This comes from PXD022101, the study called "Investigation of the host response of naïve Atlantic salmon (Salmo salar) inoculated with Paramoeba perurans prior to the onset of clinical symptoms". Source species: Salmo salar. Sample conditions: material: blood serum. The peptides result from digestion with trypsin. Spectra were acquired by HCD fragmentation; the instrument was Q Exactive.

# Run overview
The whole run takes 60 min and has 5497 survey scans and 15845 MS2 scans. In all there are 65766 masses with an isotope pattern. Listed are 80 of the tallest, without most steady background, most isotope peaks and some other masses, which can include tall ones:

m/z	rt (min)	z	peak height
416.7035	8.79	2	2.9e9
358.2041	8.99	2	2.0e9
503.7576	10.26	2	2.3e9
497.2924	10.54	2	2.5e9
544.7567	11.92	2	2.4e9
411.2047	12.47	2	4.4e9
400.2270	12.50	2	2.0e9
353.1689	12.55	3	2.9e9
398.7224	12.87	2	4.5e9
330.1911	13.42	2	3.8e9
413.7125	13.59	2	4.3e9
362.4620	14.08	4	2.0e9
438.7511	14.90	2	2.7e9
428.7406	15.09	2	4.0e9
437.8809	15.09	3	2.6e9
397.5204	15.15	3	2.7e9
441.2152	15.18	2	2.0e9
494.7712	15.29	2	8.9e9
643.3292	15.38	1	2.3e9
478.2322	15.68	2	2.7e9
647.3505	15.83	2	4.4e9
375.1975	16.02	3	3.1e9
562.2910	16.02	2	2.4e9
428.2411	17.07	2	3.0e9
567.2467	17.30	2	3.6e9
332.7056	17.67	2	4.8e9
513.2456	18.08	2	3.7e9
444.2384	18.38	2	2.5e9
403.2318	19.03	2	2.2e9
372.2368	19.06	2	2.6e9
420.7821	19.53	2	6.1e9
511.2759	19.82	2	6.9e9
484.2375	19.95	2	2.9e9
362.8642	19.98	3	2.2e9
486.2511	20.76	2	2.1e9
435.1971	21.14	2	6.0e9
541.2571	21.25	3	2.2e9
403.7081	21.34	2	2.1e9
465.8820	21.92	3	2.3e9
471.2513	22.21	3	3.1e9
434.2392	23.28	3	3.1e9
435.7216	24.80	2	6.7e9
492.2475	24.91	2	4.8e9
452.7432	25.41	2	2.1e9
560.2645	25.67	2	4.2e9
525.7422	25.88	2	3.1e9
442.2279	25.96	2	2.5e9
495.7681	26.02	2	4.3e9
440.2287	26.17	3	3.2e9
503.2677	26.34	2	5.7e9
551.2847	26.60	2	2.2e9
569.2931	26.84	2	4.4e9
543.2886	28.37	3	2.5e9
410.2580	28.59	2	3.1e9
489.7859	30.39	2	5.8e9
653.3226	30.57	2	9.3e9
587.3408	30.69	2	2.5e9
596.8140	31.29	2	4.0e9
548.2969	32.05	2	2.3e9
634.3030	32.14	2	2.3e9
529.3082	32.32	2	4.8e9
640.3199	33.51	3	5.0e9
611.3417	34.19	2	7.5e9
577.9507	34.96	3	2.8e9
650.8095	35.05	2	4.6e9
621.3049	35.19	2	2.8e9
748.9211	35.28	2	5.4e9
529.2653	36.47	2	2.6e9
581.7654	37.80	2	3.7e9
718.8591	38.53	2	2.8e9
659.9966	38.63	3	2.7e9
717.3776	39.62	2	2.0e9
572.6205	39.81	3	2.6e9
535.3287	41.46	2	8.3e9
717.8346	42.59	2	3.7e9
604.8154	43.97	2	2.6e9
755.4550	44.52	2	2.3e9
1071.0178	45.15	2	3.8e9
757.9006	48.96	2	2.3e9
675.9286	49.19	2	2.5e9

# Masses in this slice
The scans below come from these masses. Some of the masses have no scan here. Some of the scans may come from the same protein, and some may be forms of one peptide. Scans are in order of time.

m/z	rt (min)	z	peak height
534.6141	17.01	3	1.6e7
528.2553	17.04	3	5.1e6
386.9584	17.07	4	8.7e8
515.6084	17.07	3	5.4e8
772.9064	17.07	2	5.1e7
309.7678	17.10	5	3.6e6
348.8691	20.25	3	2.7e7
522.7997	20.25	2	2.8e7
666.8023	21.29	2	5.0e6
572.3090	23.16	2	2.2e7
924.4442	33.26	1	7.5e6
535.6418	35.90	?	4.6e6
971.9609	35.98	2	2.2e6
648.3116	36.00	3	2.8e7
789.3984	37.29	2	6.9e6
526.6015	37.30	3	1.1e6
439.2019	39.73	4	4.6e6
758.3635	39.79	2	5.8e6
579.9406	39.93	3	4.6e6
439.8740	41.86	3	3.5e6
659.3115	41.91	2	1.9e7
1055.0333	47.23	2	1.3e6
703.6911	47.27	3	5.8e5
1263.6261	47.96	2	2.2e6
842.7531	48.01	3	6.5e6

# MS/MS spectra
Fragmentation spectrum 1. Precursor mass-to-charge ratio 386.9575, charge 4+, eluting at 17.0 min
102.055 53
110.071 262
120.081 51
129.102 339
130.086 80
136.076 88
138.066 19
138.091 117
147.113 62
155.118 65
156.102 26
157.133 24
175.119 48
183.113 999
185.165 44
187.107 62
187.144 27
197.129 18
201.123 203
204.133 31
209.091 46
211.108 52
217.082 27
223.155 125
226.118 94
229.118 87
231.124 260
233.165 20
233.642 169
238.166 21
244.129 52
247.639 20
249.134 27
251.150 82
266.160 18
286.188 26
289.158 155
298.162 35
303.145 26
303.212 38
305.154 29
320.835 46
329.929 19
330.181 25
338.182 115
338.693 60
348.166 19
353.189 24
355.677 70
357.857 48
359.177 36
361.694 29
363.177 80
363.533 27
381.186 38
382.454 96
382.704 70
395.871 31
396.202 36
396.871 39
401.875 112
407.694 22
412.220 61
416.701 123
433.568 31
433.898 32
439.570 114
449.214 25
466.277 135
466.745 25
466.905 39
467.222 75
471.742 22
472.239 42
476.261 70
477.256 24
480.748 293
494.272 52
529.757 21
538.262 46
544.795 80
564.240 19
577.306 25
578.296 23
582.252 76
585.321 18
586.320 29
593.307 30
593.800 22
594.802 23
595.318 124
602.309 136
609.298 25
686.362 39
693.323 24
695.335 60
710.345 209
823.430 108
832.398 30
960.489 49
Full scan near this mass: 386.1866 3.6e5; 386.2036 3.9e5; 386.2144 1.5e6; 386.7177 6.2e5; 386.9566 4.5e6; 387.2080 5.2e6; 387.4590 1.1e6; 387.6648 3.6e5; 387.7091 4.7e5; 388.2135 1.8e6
Putative peptide: EVLDKHIDEYRK, high
Protein: Apolipoprotein A-I (APOA1, B5XBH3)
Assigned peaks:
m/z 129.102: y(1)-H2O
m/z 480.748: y(7)++
m/z 110.071: imm. H
m/z 710.345: y(5)
m/z 201.123: a(2)
m/z 233.642: y(3)++
m/z 289.158: y(4)-H2O++
m/z 602.309: y(9)++
m/z 466.277: y(3)
m/z 223.155: int(HI-CO)
m/z 595.318: y(4)
m/z 439.570: y(10)+++
m/z 401.875: y(9)+++
m/z 823.430: y(6)
m/z 382.454: prec-H2O++++
m/z 136.076: imm. Y
m/z 229.118: b(2)
m/z 251.150: int(HI)
m/z 130.086: y(1)-NH3
m/z 544.795: y(8)++
m/z 382.704: prec-NH3++++
m/z 355.677: y(5)++
m/z 147.113: y(1)
m/z 412.220: y(6)++
m/z 102.055: a(1)
m/z 494.272: int(LDKH)
m/z 211.108: b(2)-H2O
m/z 244.129: int(DK)
m/z 960.489: y(7)
m/z 320.835: y(7)+++
m/z 472.239: y(7)-NH3++
m/z 466.905: b(11)+++
m/z 381.186: int(DKH)
m/z 303.212: y(2)
m/z 298.162: y(4)++
m/z 593.307: y(9)-H2O++
m/z 361.694: b(6)++
m/z 363.533: y(8)+++
m/z 286.188: y(2)-NH3
m/z 449.214: int(EYR)
m/z 577.306: y(4)-H2O
m/z 330.181: y(10)++++ isotope
m/z 466.745: b(8)-H2O++
m/z 693.323: y(5)-NH3
m/z 578.296: y(4)-NH3
m/z 471.742: y(7)-H2O++
m/z 593.800: y(9)-NH3++
m/z 238.166: int(KH-CO)
m/z 329.929: y(10)++++
m/z 564.240: int(DEYR)
m/z 585.321: b(5)
m/z 266.160: int(KH)

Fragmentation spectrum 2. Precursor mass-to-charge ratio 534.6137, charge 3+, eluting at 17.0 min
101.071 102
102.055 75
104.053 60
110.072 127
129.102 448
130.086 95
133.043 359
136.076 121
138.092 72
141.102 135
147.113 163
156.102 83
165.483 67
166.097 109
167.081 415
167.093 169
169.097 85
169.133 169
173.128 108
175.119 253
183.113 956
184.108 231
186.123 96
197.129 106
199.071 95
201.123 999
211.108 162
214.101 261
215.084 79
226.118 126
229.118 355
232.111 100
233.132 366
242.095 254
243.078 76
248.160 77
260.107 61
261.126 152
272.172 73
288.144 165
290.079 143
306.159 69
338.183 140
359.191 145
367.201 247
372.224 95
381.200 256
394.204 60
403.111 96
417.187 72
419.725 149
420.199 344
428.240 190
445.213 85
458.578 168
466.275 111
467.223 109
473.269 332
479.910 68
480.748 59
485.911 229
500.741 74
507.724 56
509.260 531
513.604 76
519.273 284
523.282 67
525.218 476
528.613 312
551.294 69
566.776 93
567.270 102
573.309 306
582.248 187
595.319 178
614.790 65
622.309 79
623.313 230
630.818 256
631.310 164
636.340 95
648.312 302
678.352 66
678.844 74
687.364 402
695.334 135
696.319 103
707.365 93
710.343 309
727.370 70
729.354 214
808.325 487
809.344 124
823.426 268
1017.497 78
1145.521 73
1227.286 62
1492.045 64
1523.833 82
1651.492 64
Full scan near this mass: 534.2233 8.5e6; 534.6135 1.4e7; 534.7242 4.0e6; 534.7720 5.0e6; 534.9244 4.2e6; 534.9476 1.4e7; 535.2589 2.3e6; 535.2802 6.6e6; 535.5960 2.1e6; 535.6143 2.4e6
Relative to scan 1, this peptide measures about 57.02 Da heavier. Shared peaks include that scan's b(2), y(1), y(3), y(4), y(5) and y(6). Moved by the same mass, divided by the ion's charge: scan 1's y(7) to 1017.497, y(7)++ to 509.260, y(8)++ to 573.309, y(9)++ to 630.818, y(10)+++ to 458.578.
Putative peptide: EVLDKH(cam)IDEYRK, medium; alternatively EVLDK(cam)HIDEYRK, very low
The fragments leave the site open.
Protein: Apolipoprotein A-I (APOA1, B5XBH3)
Assigned peaks (first sequence):
m/z 201.123: a(2)
m/z 509.260: y(7)++
m/z 129.102: y(1)-H2O
m/z 687.364: y(10)++
m/z 229.118: b(2)
m/z 528.613: prec-H2O+++
m/z 710.343: y(5)
m/z 573.309: y(8)++
m/z 823.426: y(6)
m/z 630.818: y(9)++
m/z 381.200: b(6)-H2O++
m/z 595.319: y(4)
m/z 458.578: y(10)+++
m/z 147.113: y(1)
m/z 211.108: b(2)-H2O
m/z 110.072: imm. H
m/z 136.076: imm. Y
m/z 466.275: y(3)
m/z 130.086: y(1)-NH3
m/z 622.309: y(9)-NH3++
m/z 1017.497: y(7)
m/z 102.055: a(1)
m/z 500.741: y(7)-NH3++
m/z 678.844: y(10)-NH3++
m/z 551.294: int(LDKH(cam))
m/z 678.352: y(10)-H2O++

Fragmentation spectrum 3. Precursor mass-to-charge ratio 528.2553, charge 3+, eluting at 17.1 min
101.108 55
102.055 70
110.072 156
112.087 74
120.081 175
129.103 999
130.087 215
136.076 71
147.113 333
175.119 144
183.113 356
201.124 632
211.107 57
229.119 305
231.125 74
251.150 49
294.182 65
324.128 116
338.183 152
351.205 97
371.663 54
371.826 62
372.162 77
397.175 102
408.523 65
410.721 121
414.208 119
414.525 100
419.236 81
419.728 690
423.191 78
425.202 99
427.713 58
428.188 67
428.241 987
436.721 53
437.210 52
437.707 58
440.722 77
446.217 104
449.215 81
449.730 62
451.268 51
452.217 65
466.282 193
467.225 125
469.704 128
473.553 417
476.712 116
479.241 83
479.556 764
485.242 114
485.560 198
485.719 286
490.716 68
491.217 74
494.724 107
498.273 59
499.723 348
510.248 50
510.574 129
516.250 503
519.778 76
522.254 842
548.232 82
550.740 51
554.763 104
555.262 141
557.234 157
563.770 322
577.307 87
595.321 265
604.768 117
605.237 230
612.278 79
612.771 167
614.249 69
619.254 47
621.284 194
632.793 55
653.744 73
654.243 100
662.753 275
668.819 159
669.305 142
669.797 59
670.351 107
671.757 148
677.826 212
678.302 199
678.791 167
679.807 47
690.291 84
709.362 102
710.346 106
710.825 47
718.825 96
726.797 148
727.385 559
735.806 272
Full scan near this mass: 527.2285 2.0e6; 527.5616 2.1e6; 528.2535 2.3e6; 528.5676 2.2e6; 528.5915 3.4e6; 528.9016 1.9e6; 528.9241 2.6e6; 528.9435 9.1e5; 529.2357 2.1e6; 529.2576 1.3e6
Putative peptide: unidentified

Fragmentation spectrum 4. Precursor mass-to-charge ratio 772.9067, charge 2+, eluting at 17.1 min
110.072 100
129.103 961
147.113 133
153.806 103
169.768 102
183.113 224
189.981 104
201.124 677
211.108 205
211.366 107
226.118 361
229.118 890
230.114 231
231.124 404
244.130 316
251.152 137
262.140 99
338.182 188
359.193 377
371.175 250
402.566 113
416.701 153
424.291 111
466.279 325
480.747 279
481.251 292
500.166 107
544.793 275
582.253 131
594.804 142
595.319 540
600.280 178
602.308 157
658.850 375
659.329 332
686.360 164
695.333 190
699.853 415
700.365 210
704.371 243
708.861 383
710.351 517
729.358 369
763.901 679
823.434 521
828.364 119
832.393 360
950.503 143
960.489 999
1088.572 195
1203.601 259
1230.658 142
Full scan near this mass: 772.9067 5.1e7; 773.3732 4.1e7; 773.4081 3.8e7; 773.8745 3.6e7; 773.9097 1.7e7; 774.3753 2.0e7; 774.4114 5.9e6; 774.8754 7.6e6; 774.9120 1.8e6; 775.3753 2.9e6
Same neutral mass as scan 1, at another charge and at about the same time. The peaks in common include that scan's y(3), y(4), y(5), y(6), y(7), y(7)++, y(8)++ and y(9)++.
Putative peptide: EVLDKHIDEYRK, high
Protein: Apolipoprotein A-I (APOA1, B5XBH3)
Assigned peaks:
m/z 960.489: y(7)
m/z 129.103: y(1)-H2O
m/z 229.118: b(2)
m/z 763.901: prec-H2O++
m/z 201.124: a(2)
m/z 595.319: y(4)
m/z 823.434: y(6)
m/z 710.351: y(5)
m/z 699.853: b(11)++
m/z 658.850: y(10)++
m/z 466.279: y(3)
m/z 244.130: int(DK)
m/z 481.251: y(7)++ isotope
m/z 480.747: y(7)++
m/z 544.793: y(8)++
m/z 1203.601: y(9)
m/z 704.371: b(6)-H2O
m/z 211.108: b(2)-H2O
m/z 1088.572: y(8)
m/z 602.308: y(9)++
m/z 950.503: b(8)
m/z 251.152: int(HI)
m/z 147.113: y(1)
m/z 110.072: imm. H

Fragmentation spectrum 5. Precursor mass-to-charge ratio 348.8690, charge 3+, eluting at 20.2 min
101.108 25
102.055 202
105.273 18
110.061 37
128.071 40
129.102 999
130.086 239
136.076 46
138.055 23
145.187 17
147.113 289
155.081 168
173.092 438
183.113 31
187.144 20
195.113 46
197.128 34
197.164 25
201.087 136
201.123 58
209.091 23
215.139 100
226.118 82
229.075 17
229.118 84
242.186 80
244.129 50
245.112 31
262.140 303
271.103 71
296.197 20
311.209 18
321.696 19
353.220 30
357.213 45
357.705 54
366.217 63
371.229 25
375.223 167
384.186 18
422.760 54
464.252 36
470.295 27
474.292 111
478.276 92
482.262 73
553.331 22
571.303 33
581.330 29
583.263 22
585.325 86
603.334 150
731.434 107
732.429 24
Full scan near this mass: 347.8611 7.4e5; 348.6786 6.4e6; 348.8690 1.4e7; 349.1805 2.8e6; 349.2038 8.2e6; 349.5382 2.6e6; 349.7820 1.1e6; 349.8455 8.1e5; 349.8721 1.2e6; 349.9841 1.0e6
Putative peptide: AELKEVLDK, high
Protein: Apolipoprotein A-I (APOA1, B5XBH3)
Assigned peaks:
m/z 129.102: y(1)-H2O
m/z 173.092: a(2)
m/z 262.140: y(2)
m/z 147.113: y(1)
m/z 130.086: y(1)-NH3
m/z 102.055: imm. E
m/z 375.223: y(3)
m/z 603.334: y(5)
m/z 201.087: b(2)
m/z 474.292: y(4)
m/z 731.434: y(6)
m/z 478.276: y(8)-H2O++
m/z 585.325: y(5)-H2O
m/z 229.118: int(EV)
m/z 242.186: int(LK)
m/z 366.217: y(6)++
m/z 201.123: int(EV-CO)
m/z 357.705: y(6)-NH3++
m/z 422.760: y(7)++
m/z 244.129: y(2)-H2O
m/z 357.213: y(3)-H2O
m/z 571.303: b(5)
m/z 245.112: y(2)-NH3
m/z 353.220: int(ELK-H2O)
m/z 470.295: int(LKEV)
m/z 371.229: int(ELK)
m/z 101.108: imm. K

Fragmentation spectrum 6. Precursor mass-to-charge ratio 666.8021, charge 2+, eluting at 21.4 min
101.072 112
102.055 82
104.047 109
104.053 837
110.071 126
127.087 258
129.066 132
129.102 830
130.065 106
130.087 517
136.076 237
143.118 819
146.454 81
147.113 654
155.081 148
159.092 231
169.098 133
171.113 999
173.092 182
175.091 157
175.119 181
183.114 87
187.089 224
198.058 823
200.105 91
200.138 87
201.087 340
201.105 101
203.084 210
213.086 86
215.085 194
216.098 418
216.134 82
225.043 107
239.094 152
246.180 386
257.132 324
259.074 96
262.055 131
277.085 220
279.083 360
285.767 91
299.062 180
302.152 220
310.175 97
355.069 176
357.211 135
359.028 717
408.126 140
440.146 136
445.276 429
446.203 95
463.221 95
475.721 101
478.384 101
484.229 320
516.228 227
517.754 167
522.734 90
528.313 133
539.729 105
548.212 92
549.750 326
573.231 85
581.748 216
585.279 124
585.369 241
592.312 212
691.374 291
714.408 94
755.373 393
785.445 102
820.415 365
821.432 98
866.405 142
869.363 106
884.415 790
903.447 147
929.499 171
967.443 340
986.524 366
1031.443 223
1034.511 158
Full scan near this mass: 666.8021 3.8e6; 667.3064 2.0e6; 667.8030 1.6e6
Putative peptide: VAMM(ox)EYM(ox)AQVK, high
Protein: Apolipoprotein A-I (APOA1, B5XBH3)
Assigned peaks:
m/z 171.113: b(2)
m/z 104.053: imm. M
m/z 129.102: y(1)-H2O
m/z 143.118: a(2)
m/z 884.415: y(7)
m/z 147.113: y(1)
m/z 130.087: y(1)-NH3
m/z 445.276: y(4)
m/z 755.373: y(6)
m/z 246.180: y(2)
m/z 820.415: y(7)-CH4SO
m/z 549.750: y(9)-CH4SO++
m/z 484.229: y(8)-CH4SO++
m/z 691.374: y(6)-CH4SO
m/z 136.076: imm. Y
m/z 516.228: y(8)++
m/z 1031.443: y(8)
m/z 302.152: b(3)
m/z 581.748: y(9)++
m/z 592.312: y(5)
m/z 866.405: y(7)-H2O
m/z 408.126: int(MM(ox)E)
m/z 440.146: int(M(ox)EY)
m/z 357.211: y(3)-NH3
m/z 528.313: y(5)-CH4SO
m/z 101.072: imm. Q
m/z 446.203: int(M(ox)AQV)
m/z 573.231: y(9)-NH3++
m/z 102.055: imm. E
Looks chimeric with: TNMGGSAEPTVIR/2 at m/z 666.83, with y(1) 175.119, b(2) 216.098, b(6) 548.212, y(5) 585.369, y(6) 714.408, y(7) 785.445, y(9) 929.499, y(10) 986.524

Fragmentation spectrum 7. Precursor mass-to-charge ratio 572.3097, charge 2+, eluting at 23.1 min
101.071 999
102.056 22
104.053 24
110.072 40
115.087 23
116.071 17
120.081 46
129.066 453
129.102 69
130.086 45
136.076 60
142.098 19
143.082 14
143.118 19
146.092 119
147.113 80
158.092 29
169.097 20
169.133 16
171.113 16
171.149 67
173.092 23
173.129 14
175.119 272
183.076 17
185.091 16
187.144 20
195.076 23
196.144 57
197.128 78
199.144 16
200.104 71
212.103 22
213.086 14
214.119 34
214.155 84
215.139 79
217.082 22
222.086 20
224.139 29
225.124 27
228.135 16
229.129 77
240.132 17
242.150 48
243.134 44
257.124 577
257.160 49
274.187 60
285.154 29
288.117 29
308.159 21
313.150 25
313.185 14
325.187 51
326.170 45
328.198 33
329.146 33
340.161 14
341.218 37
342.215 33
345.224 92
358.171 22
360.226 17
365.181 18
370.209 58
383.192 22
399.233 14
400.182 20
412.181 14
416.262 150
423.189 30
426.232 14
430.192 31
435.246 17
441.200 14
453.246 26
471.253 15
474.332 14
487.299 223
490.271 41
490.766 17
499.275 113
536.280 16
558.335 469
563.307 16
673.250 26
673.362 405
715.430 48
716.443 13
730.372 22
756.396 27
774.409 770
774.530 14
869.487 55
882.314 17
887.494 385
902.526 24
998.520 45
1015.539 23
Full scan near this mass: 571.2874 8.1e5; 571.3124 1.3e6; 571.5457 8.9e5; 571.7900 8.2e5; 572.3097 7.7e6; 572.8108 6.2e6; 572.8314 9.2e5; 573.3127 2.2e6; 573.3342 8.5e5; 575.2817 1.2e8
Putative peptide: GAQLTDAAAAVR, high
Protein: Apolipoprotein A-I (APOA1, B5XBH3)
Assigned peaks:
m/z 101.071: a(2)
m/z 774.409: y(8)
m/z 257.124: b(3)
m/z 558.335: y(6)
m/z 129.066: b(2)
m/z 673.362: y(7)
m/z 887.494: y(9)
m/z 175.119: y(1)
m/z 487.299: y(5)
m/z 416.262: y(4)
m/z 499.275: y(10)-H2O++
m/z 345.224: y(3)
m/z 214.155: int(QL-CO)
m/z 215.139: int(LT)
m/z 197.128: int(LT-H2O)
m/z 229.129: a(3)
m/z 200.104: int(AQ)
m/z 274.187: y(2)
m/z 370.209: b(4)
m/z 869.487: y(9)-H2O
m/z 257.160: y(2)-NH3
m/z 242.150: int(QL)
m/z 998.520: y(10)-NH3
m/z 214.119: int(AAA)
m/z 329.146: int(DAAA)
m/z 328.198: y(3)-NH3
m/z 342.215: a(4)
m/z 158.092: y(1)-NH3
m/z 285.154: int(AAAA)
m/z 288.117: int(TDA)
m/z 756.396: y(8)-H2O
m/z 453.246: b(5)-H2O
m/z 115.087: int(AA-CO)
m/z 217.082: int(TD)
m/z 187.144: int(LT-CO)
m/z 143.118: int(AV-CO)
m/z 435.246: y(9)-H2O++
m/z 563.307: prec-H2O++
m/z 171.113: int(AV)
m/z 471.253: b(5)
m/z 313.185: int(AQL)
m/z 399.233: y(4)-NH3
m/z 143.082: int(AA)

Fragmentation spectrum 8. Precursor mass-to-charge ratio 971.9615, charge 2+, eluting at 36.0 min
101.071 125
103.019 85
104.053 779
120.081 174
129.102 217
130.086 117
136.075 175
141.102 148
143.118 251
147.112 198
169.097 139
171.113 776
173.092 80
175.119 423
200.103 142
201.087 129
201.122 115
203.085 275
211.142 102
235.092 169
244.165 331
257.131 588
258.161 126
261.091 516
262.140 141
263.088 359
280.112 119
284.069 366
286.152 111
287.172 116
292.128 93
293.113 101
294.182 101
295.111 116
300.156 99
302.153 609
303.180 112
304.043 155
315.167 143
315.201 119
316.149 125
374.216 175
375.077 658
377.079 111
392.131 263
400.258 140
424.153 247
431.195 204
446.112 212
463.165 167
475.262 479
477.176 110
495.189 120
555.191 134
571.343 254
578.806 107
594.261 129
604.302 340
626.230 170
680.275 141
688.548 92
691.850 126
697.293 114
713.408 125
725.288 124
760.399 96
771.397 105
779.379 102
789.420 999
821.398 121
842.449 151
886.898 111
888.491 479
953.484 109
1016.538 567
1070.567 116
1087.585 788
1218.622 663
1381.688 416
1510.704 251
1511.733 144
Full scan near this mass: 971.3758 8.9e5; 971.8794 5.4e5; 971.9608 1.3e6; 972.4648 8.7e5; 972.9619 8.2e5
Relative to scan 6, this peptide measures about 610.32 Da heavier. Shared peaks include that scan's b(2) and b(3). Moved by the same mass, divided by the ion's charge: scan 6's y(8)++ to 821.398 (y(13)++ here), y(9)++ to 886.898 (y(14)++ here).
Putative peptide: VAMMEYMAQVK(cam)ETAQR, fairly high
Protein: Apolipoprotein A-I (APOA1, B5XBH3)
Assigned peaks:
m/z 789.420: y(6)
m/z 1087.585: y(9)
m/z 104.053: imm. M
m/z 171.113: b(2)
m/z 1218.622: y(10)
m/z 302.153: b(3)
m/z 1016.538: y(8)
m/z 261.091: int(ME)
m/z 475.262: y(4)
m/z 888.491: y(7)
m/z 175.119: y(1)
m/z 1381.688: y(11)
m/z 263.088: int(MM)
m/z 604.302: y(5)
m/z 203.085: int(AM)
m/z 392.131: int(MME)
m/z 143.118: a(2)
m/z 424.153: int(MEY)
m/z 374.216: y(3)
m/z 136.075: imm. Y
m/z 235.092: int(MM-CO)
m/z 463.165: int(AMME)
m/z 315.167: int(K(cam)E)
m/z 200.103: int(AQ)
m/z 555.191: int(MMEY)
m/z 101.071: imm. Q
m/z 725.288: b(6)
m/z 821.398: y(13)++
m/z 495.189: int(EYMA)
m/z 295.111: int(YM)
m/z 287.172: int(K(cam)E-CO)
m/z 1070.567: y(9)-NH3
m/z 303.180: y(2)
m/z 286.152: y(2)-NH3
m/z 886.898: y(14)++
m/z 771.397: y(6)-H2O
m/z 293.113: int(EY)
m/z 173.092: int(TA)

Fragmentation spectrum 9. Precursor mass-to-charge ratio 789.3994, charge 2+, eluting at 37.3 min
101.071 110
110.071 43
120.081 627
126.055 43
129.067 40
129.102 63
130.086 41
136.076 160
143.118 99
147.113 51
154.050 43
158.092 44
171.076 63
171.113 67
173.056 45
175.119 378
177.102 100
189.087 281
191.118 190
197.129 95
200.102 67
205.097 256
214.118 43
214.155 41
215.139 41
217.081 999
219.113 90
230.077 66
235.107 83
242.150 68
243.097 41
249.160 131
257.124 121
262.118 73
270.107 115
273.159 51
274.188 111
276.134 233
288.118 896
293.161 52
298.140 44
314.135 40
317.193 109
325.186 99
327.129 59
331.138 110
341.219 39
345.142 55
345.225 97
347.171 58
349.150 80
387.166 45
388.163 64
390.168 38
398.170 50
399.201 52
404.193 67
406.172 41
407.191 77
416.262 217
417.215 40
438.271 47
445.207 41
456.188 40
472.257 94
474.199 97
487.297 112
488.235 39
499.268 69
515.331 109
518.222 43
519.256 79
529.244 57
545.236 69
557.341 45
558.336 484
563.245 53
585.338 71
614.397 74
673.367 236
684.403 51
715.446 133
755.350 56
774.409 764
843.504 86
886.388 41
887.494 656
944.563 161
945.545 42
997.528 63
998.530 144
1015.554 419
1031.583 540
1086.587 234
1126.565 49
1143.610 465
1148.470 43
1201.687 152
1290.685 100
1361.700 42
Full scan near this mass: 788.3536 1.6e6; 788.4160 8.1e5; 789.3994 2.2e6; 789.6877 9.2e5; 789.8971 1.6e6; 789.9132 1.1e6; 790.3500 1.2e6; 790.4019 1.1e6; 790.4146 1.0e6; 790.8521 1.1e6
Against scan 7, this peptide measures about 434.18 Da heavier. Recurring here: that scan's y(2), y(3), y(4), y(5), y(6), y(7), y(8) and y(9). Moved by the same mass: scan 7's b(2) to 563.245 (b(6) here).
Putative peptide: SEAFGAQLTDAAAAVR, high
Protein: Apolipoprotein A-I (APOA1, B5XBH3)
Assigned peaks:
m/z 217.081: b(2)
m/z 288.118: b(3)
m/z 774.409: y(8)
m/z 887.494: y(9)
m/z 120.081: imm. F
m/z 558.336: y(6)
m/z 1143.610: y(12)
m/z 1015.554: y(10)
m/z 175.119: y(1)
m/z 189.087: a(2)
m/z 205.097: int(FG)
m/z 673.367: y(7)
m/z 1086.587: y(11)
m/z 276.134: int(AFG)
m/z 416.262: y(4)
m/z 191.118: int(AF-CO)
m/z 998.530: y(10)-NH3
m/z 257.124: int(GAQ)
m/z 270.107: b(3)-H2O
m/z 487.297: y(5)
m/z 274.188: y(2)
m/z 101.071: imm. Q
m/z 177.102: int(FG-CO)
m/z 1290.685: y(13)
m/z 143.118: int(AV-CO)
m/z 345.225: y(3)
m/z 474.199: b(5)-H2O
m/z 197.129: int(LT-H2O)
m/z 219.113: int(AF)
m/z 545.236: b(6)-H2O
m/z 242.150: int(QL)
m/z 200.102: int(AQ)
m/z 404.193: int(FGAQ)
m/z 171.113: int(AV)
m/z 347.171: int(AFGA)
m/z 563.245: b(6)
m/z 158.092: y(1)-NH3
m/z 214.118: int(AAA)
m/z 214.155: int(QL-CO)
m/z 215.139: int(LT)
m/z 129.067: int(GA)

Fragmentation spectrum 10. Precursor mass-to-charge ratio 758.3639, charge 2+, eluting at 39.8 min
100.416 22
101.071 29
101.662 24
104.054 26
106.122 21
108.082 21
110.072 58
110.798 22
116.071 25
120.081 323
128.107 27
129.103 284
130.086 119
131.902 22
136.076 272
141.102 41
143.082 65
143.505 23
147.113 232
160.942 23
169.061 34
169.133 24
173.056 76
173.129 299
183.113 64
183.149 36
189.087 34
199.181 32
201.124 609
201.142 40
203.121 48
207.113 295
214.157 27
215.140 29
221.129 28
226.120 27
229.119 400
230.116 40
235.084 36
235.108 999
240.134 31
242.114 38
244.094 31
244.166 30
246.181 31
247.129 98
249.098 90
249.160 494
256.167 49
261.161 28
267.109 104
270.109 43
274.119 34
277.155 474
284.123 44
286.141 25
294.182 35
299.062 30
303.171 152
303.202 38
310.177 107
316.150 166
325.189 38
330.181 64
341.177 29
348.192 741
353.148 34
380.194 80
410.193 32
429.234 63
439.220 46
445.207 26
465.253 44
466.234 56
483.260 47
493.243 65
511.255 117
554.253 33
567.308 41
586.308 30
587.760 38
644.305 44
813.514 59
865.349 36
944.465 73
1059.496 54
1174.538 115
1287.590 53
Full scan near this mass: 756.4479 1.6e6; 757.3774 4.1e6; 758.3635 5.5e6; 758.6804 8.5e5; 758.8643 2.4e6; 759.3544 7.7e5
Putative peptide: DLLDDTEFKEYK, high
Protein: Apolipoprotein A-I (APOA1, B5XBH3)
Assigned peaks:
m/z 201.124: a(2)
m/z 229.119: b(2)
m/z 120.081: imm. F
m/z 129.103: y(1)-H2O
m/z 136.076: imm. Y
m/z 147.113: y(1)
m/z 130.086: y(1)-NH3
m/z 1174.538: y(9)
m/z 310.177: y(2)
m/z 944.465: y(7)
m/z 1059.496: y(8)
m/z 1287.590: y(10)
m/z 439.220: y(3)
m/z 644.305: y(10)++
m/z 567.308: y(4)
m/z 587.760: y(9)++
m/z 554.253: b(5)-H2O

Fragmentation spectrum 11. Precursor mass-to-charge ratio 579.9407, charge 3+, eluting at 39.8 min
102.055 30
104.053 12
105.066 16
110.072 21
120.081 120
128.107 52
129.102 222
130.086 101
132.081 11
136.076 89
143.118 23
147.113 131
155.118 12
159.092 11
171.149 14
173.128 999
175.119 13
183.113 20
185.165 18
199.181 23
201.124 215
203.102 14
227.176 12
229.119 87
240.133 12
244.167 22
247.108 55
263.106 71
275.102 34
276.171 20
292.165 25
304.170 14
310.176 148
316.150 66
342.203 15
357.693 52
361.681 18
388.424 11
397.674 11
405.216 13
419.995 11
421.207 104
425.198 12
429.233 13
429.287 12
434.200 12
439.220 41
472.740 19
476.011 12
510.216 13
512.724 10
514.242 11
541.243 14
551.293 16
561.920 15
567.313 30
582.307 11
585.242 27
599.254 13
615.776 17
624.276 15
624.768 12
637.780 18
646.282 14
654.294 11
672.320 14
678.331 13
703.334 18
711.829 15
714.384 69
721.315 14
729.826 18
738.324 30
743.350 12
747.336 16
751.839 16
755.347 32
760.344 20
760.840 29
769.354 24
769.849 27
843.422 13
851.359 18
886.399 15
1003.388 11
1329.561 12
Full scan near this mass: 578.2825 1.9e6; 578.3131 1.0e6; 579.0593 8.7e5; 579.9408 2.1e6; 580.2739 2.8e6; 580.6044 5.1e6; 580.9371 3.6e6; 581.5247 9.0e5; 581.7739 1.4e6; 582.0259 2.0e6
Compared with scan 10, this peptide measures about 222.09 Da heavier. Recurring here: that scan's y(1), y(2), y(3) and y(4).
Putative peptide: SIDLLDDTEFKEYK with a sodium ion in place of a proton (+21.982 Da) (unlocalised), fairly high
Protein: Apolipoprotein A-I (APOA1, B5XBH3)
Assigned peaks:
m/z 173.128: a(2)
m/z 129.102: y(1)-H2O
m/z 201.124: b(2)
m/z 310.176: y(2)
m/z 147.113: y(1)
m/z 120.081: imm. F
m/z 421.207: y(3)-H2O
m/z 130.086: y(1)-NH3
m/z 136.076: imm. Y
m/z 229.119: int(ID)
m/z 714.384: y(5)
m/z 316.150: b(3)
m/z 357.693: y(5)++
m/z 439.220: y(3)
m/z 102.055: imm. E
m/z 567.313: y(4)
m/z 760.840: y(12)-NH3++
m/z 769.849: y(12)++ isotope
m/z 292.165: y(2)-H2O
m/z 769.354: y(12)++
m/z 199.181: int(LL-CO)
m/z 276.171: int(FK)
m/z 760.344: y(12)-H2O++
m/z 183.113: b(2)-H2O
m/z 472.740: y(7)++
m/z 703.334: y(11)-NH3++
m/z 342.203: int(IDL)
m/z 541.243: y(8)++
m/z 429.233: b(4)
m/z 843.422: y(6)
m/z 405.216: int(EFK)
m/z 227.176: int(LL)

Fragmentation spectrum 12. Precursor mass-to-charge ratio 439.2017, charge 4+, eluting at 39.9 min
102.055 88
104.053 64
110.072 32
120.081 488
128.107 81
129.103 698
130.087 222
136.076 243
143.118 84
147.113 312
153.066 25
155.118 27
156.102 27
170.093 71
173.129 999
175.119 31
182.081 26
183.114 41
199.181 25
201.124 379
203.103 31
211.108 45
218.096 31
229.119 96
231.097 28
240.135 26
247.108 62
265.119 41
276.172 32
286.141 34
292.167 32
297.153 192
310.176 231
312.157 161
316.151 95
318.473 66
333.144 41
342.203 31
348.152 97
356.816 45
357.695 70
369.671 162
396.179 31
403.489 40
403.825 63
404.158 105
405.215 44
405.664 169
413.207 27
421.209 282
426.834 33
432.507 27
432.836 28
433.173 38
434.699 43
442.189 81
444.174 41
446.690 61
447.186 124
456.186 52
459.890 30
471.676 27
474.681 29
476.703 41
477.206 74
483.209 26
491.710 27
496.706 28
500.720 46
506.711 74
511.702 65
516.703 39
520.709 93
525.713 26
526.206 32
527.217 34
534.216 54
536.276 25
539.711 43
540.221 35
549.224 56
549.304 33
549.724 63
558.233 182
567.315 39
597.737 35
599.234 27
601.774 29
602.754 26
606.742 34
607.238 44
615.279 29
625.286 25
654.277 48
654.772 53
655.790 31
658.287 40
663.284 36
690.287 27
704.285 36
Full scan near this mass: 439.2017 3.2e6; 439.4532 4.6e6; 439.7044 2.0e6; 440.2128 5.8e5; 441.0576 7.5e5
Putative peptide: unknown

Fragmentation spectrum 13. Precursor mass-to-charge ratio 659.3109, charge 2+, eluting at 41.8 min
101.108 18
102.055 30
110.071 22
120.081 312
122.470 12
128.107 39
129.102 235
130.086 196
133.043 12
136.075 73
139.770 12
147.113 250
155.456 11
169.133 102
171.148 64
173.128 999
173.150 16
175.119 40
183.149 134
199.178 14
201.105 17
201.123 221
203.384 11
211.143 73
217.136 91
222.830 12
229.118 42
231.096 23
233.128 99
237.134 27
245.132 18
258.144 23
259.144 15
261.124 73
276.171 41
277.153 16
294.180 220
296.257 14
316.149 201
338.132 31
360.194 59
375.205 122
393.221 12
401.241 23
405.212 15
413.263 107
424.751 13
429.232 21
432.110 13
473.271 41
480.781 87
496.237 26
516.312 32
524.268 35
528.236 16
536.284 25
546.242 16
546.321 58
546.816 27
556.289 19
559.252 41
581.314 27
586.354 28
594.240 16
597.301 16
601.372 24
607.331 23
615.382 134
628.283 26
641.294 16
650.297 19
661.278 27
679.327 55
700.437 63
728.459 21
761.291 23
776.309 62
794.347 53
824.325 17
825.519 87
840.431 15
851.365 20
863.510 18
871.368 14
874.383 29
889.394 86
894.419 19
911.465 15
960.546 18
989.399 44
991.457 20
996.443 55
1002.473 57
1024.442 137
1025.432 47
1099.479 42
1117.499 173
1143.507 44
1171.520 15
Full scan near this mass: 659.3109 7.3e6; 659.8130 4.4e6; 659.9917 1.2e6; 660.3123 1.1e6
Against scan 11, the neutral mass is about 420.19 Da lighter. Recurring here: scan 11's b(2), b(3), b(4) and y(1). Moved by the same mass, divided by the ion's charge: scan 11's y(12)++ to 559.252 (y(9)++ here).
Putative peptide: SIDLLDDTEFK with a sodium ion in place of a proton (+21.982 Da); the site is not settled, fairly high
Protein: Apolipoprotein A-I (APOA1, B5XBH3)
Assigned peaks:
m/z 173.128: a(2)
m/z 120.081: imm. F
m/z 147.113: y(1)
m/z 129.102: y(1)-H2O
m/z 201.123: b(2)
m/z 294.180: y(2)
m/z 316.149: b(3)
m/z 130.086: y(1)-NH3
m/z 1117.499: y(9)
m/z 1024.442: b(9)
m/z 889.394: y(7)
m/z 776.309: y(6)
m/z 1002.473: y(8)
m/z 996.443: a(9)
m/z 794.347: b(7)
m/z 1143.507: a(10)
m/z 1099.479: y(9)-H2O
m/z 229.118: int(ID)
m/z 276.171: y(2)-H2O
m/z 559.252: y(9)++
m/z 524.268: y(4)
m/z 102.055: imm. E
m/z 661.278: y(5)
m/z 231.096: int(TE)
m/z 401.241: a(4)
m/z 429.232: b(4)
m/z 101.108: imm. K
m/z 277.153: y(2)-NH3
m/z 405.212: y(3)-H2O
m/z 1171.520: b(10)

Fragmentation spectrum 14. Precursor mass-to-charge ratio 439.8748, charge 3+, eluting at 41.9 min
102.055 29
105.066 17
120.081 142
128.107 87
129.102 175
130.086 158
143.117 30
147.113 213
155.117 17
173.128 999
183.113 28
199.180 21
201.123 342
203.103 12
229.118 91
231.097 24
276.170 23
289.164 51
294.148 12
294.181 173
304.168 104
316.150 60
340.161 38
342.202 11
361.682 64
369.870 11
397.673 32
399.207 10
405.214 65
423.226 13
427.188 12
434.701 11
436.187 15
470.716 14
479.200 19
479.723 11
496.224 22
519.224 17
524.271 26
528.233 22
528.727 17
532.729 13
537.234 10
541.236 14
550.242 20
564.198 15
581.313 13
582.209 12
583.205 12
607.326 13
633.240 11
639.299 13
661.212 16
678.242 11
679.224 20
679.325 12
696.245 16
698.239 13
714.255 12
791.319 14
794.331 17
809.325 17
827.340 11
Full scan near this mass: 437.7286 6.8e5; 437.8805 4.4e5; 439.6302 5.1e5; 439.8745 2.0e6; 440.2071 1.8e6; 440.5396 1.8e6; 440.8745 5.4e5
Same neutral mass as scan 13, in a different charge state and at about the same time. A modification may sit on another residue here, which would move the fragments between the two sites. Shared peaks include that scan's b(2), b(3), y(1), y(2) and y(4).
Putative peptide: SIDLLDDTEFK with a sodium ion in place of a proton (+21.982 Da) (unlocalised), fairly high
Protein: Apolipoprotein A-I (APOA1, B5XBH3)
Assigned peaks:
m/z 173.128: a(2)
m/z 201.123: b(2)
m/z 147.113: y(1)
m/z 129.102: y(1)-H2O
m/z 294.181: y(2)
m/z 130.086: y(1)-NH3
m/z 120.081: imm. F
m/z 229.118: int(ID)
m/z 405.214: y(3)-H2O
m/z 316.150: b(3)
m/z 102.055: imm. E
m/z 183.113: b(2)-H2O
m/z 524.271: y(4)
m/z 231.097: int(TE)
m/z 276.170: y(2)-H2O
m/z 423.226: y(3)
m/z 639.299: y(5)
m/z 203.103: int(TE-CO)
m/z 679.325: b(6)
m/z 342.202: int(IDL)

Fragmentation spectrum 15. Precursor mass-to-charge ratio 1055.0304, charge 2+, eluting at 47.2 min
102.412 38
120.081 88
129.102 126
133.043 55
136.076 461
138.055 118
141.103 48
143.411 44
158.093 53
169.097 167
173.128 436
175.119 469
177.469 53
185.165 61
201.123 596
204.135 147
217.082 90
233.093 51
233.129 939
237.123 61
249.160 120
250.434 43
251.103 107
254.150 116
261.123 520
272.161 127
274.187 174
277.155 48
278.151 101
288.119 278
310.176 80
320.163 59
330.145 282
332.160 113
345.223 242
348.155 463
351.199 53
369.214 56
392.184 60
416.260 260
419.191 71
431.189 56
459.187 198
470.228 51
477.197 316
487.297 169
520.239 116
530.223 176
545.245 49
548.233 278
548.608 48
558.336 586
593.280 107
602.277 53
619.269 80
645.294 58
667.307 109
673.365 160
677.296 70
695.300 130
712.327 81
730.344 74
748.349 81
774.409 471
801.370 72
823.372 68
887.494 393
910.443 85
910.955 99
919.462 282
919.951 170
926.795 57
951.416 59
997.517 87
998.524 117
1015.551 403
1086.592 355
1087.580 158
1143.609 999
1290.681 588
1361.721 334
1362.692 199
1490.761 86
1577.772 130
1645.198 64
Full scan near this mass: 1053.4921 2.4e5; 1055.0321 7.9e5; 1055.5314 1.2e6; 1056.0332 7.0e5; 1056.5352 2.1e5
Relative to scan 9, this peptide measures about 531.26 Da heavier. The peaks in common include scan 9's y(6), y(7), y(8), y(9), y(10), y(11), y(12) and y(13). Shifted by that mass: scan 9's b(2) to 748.349 (b(7) here).
Putative peptide: SLAPYSEAFGAQLTDAAAAVR, high
Protein: Apolipoprotein A-I (APOA1, B5XBH3)
Assigned peaks:
m/z 1143.609: y(12)
m/z 233.129: int(PY-CO)
m/z 201.123: b(2)
m/z 1290.681: y(13)
m/z 558.336: y(6)
m/z 261.123: int(PY)
m/z 774.409: y(8)
m/z 175.119: y(1)
m/z 348.155: int(PYS)
m/z 136.076: imm. Y
m/z 173.128: a(2)
m/z 1015.551: y(10)
m/z 887.494: y(9)
m/z 1086.592: y(11)
m/z 1361.721: y(14)
m/z 477.197: int(PYSE)
m/z 330.145: int(PYS-H2O)
m/z 919.462: y(18)++
m/z 548.233: int(PYSEA)
m/z 288.119: int(SEA)
m/z 416.260: y(4)
m/z 345.223: y(3)
m/z 274.187: y(2)
m/z 487.297: y(5)
m/z 169.097: int(AP)
m/z 673.365: y(7)
m/z 695.300: int(PYSEAF)
m/z 272.161: b(3)
m/z 998.524: y(10)-NH3
m/z 254.150: b(3)-H2O
m/z 332.160: int(APY)
m/z 251.103: int(YS)
m/z 217.082: int(SE)
m/z 120.081: imm. F
m/z 1490.761: y(15)
m/z 910.443: y(18)-H2O++
m/z 748.349: b(7)
m/z 730.344: b(7)-H2O
m/z 801.370: b(8)-H2O
m/z 419.191: int(APYS)
m/z 369.214: b(4)
m/z 158.093: y(1)-NH3
m/z 351.199: b(4)-H2O
m/z 233.093: int(YS-H2O)
m/z 141.103: int(AP-CO)

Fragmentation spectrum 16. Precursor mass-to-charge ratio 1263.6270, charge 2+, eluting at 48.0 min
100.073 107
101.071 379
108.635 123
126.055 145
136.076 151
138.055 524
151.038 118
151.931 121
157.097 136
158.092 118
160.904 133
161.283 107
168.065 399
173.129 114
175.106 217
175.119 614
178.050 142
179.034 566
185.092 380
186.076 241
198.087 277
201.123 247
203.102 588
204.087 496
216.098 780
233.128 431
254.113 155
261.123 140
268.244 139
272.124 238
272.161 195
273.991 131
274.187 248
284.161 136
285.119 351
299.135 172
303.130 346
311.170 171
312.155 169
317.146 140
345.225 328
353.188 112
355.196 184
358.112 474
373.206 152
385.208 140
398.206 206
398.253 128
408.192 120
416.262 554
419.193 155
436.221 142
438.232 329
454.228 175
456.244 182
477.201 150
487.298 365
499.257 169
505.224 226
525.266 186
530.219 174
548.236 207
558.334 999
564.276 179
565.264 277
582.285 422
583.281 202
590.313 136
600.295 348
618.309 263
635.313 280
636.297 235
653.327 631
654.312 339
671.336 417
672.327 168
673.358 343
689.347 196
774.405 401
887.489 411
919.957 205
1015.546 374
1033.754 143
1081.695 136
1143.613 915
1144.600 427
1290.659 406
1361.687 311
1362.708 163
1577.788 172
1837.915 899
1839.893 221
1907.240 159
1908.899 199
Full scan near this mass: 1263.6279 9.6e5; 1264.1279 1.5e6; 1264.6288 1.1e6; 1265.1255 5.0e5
Against scan 15, the neutral mass is about 417.19 Da heavier. Shared peaks include scan 15's y(4), y(5), y(6), y(7), y(8), y(9), y(10) and y(12). Shifted by that mass: that scan's b(2) to 618.309 (b(6) here), b(3) to 689.347 (b(7) here).
Putative peptide: TTSQSLAPYSEAFGAQLTDAAAAVR, high
Protein: Apolipoprotein A-I (APOA1, B5XBH3)
Assigned peaks:
m/z 558.334: y(6)
m/z 1143.613: y(12)
m/z 1837.915: y(18)
m/z 175.119: y(1)
m/z 203.102: b(2)
m/z 416.262: y(4)
m/z 671.336: b(7)-H2O
m/z 887.489: y(9)
m/z 774.405: y(8)
m/z 185.092: b(2)-H2O
m/z 101.071: imm. Q
m/z 1015.546: y(10)
m/z 487.298: y(5)
m/z 285.119: int(SQS-H2O)
m/z 600.295: b(6)-H2O
m/z 303.130: int(SQS)
m/z 673.358: y(7)
m/z 345.225: y(3)
m/z 618.309: b(6)
m/z 274.187: y(2)
m/z 272.124: b(3)-H2O
m/z 505.224: b(5)
m/z 175.106: a(2)
m/z 548.236: int(PYSEA)
m/z 689.347: b(7)
m/z 272.161: int(SLA)
m/z 1577.788: y(16)
m/z 299.135: int(TSQ-H2O)
m/z 672.327: b(7)-NH3
m/z 419.193: int(APYS)
m/z 136.076: imm. Y
m/z 477.201: int(PYSE)
m/z 317.146: int(TSQ)
m/z 590.313: a(6)
m/z 398.253: y(4)-H2O
m/z 158.092: y(1)-NH3

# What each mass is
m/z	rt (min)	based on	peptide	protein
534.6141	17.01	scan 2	EVLDKH(cam)IDEYRK (site uncertain)	APOA1
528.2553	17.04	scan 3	unknown	-
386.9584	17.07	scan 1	EVLDKHIDEYRK	APOA1
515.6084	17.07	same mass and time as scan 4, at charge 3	EVLDKHIDEYRK	APOA1
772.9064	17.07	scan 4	EVLDKHIDEYRK	APOA1
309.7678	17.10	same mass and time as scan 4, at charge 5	EVLDKHIDEYRK	APOA1
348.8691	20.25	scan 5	AELKEVLDK	APOA1
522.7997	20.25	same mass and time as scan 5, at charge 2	AELKEVLDK	APOA1
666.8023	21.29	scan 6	VAMM(ox)EYM(ox)AQVK	APOA1
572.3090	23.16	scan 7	GAQLTDAAAAVR	APOA1
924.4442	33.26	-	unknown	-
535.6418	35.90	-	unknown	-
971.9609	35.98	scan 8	VAMMEYMAQVK(cam)ETAQR	APOA1
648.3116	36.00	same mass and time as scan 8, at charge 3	VAMMEYMAQVK(cam)ETAQR	APOA1
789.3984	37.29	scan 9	SEAFGAQLTDAAAAVR	APOA1
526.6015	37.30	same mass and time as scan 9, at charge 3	SEAFGAQLTDAAAAVR	APOA1
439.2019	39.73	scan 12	unknown	-
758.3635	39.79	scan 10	DLLDDTEFKEYK	APOA1
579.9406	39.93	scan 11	SIDLLDDTEFKEYK, carrying a sodium ion in place of a proton (+21.982 Da) at an undetermined site	APOA1
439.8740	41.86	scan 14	SIDLLDDTEFK plus a sodium ion in place of a proton (+21.982 Da), site not determined	APOA1
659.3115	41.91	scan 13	SIDLLDDTEFK, carrying a sodium ion in place of a proton (+21.982 Da) at an undetermined site	APOA1
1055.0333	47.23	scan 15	SLAPYSEAFGAQLTDAAAAVR	APOA1
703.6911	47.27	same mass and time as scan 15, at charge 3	SLAPYSEAFGAQLTDAAAAVR	APOA1
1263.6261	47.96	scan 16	TTSQSLAPYSEAFGAQLTDAAAAVR	APOA1
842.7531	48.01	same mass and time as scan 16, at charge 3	TTSQSLAPYSEAFGAQLTDAAAAVR	APOA1

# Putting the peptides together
- Scans 1, 2, 4, 5, 6, 7, 8, 9, 10, 11, 13, 14, 15 and 16: 11 peptides of Apolipoprotein A-I (APOA1, B5XBH3). These scans cover residues 34-63, 79-103 and 122-137 of its 262 residues.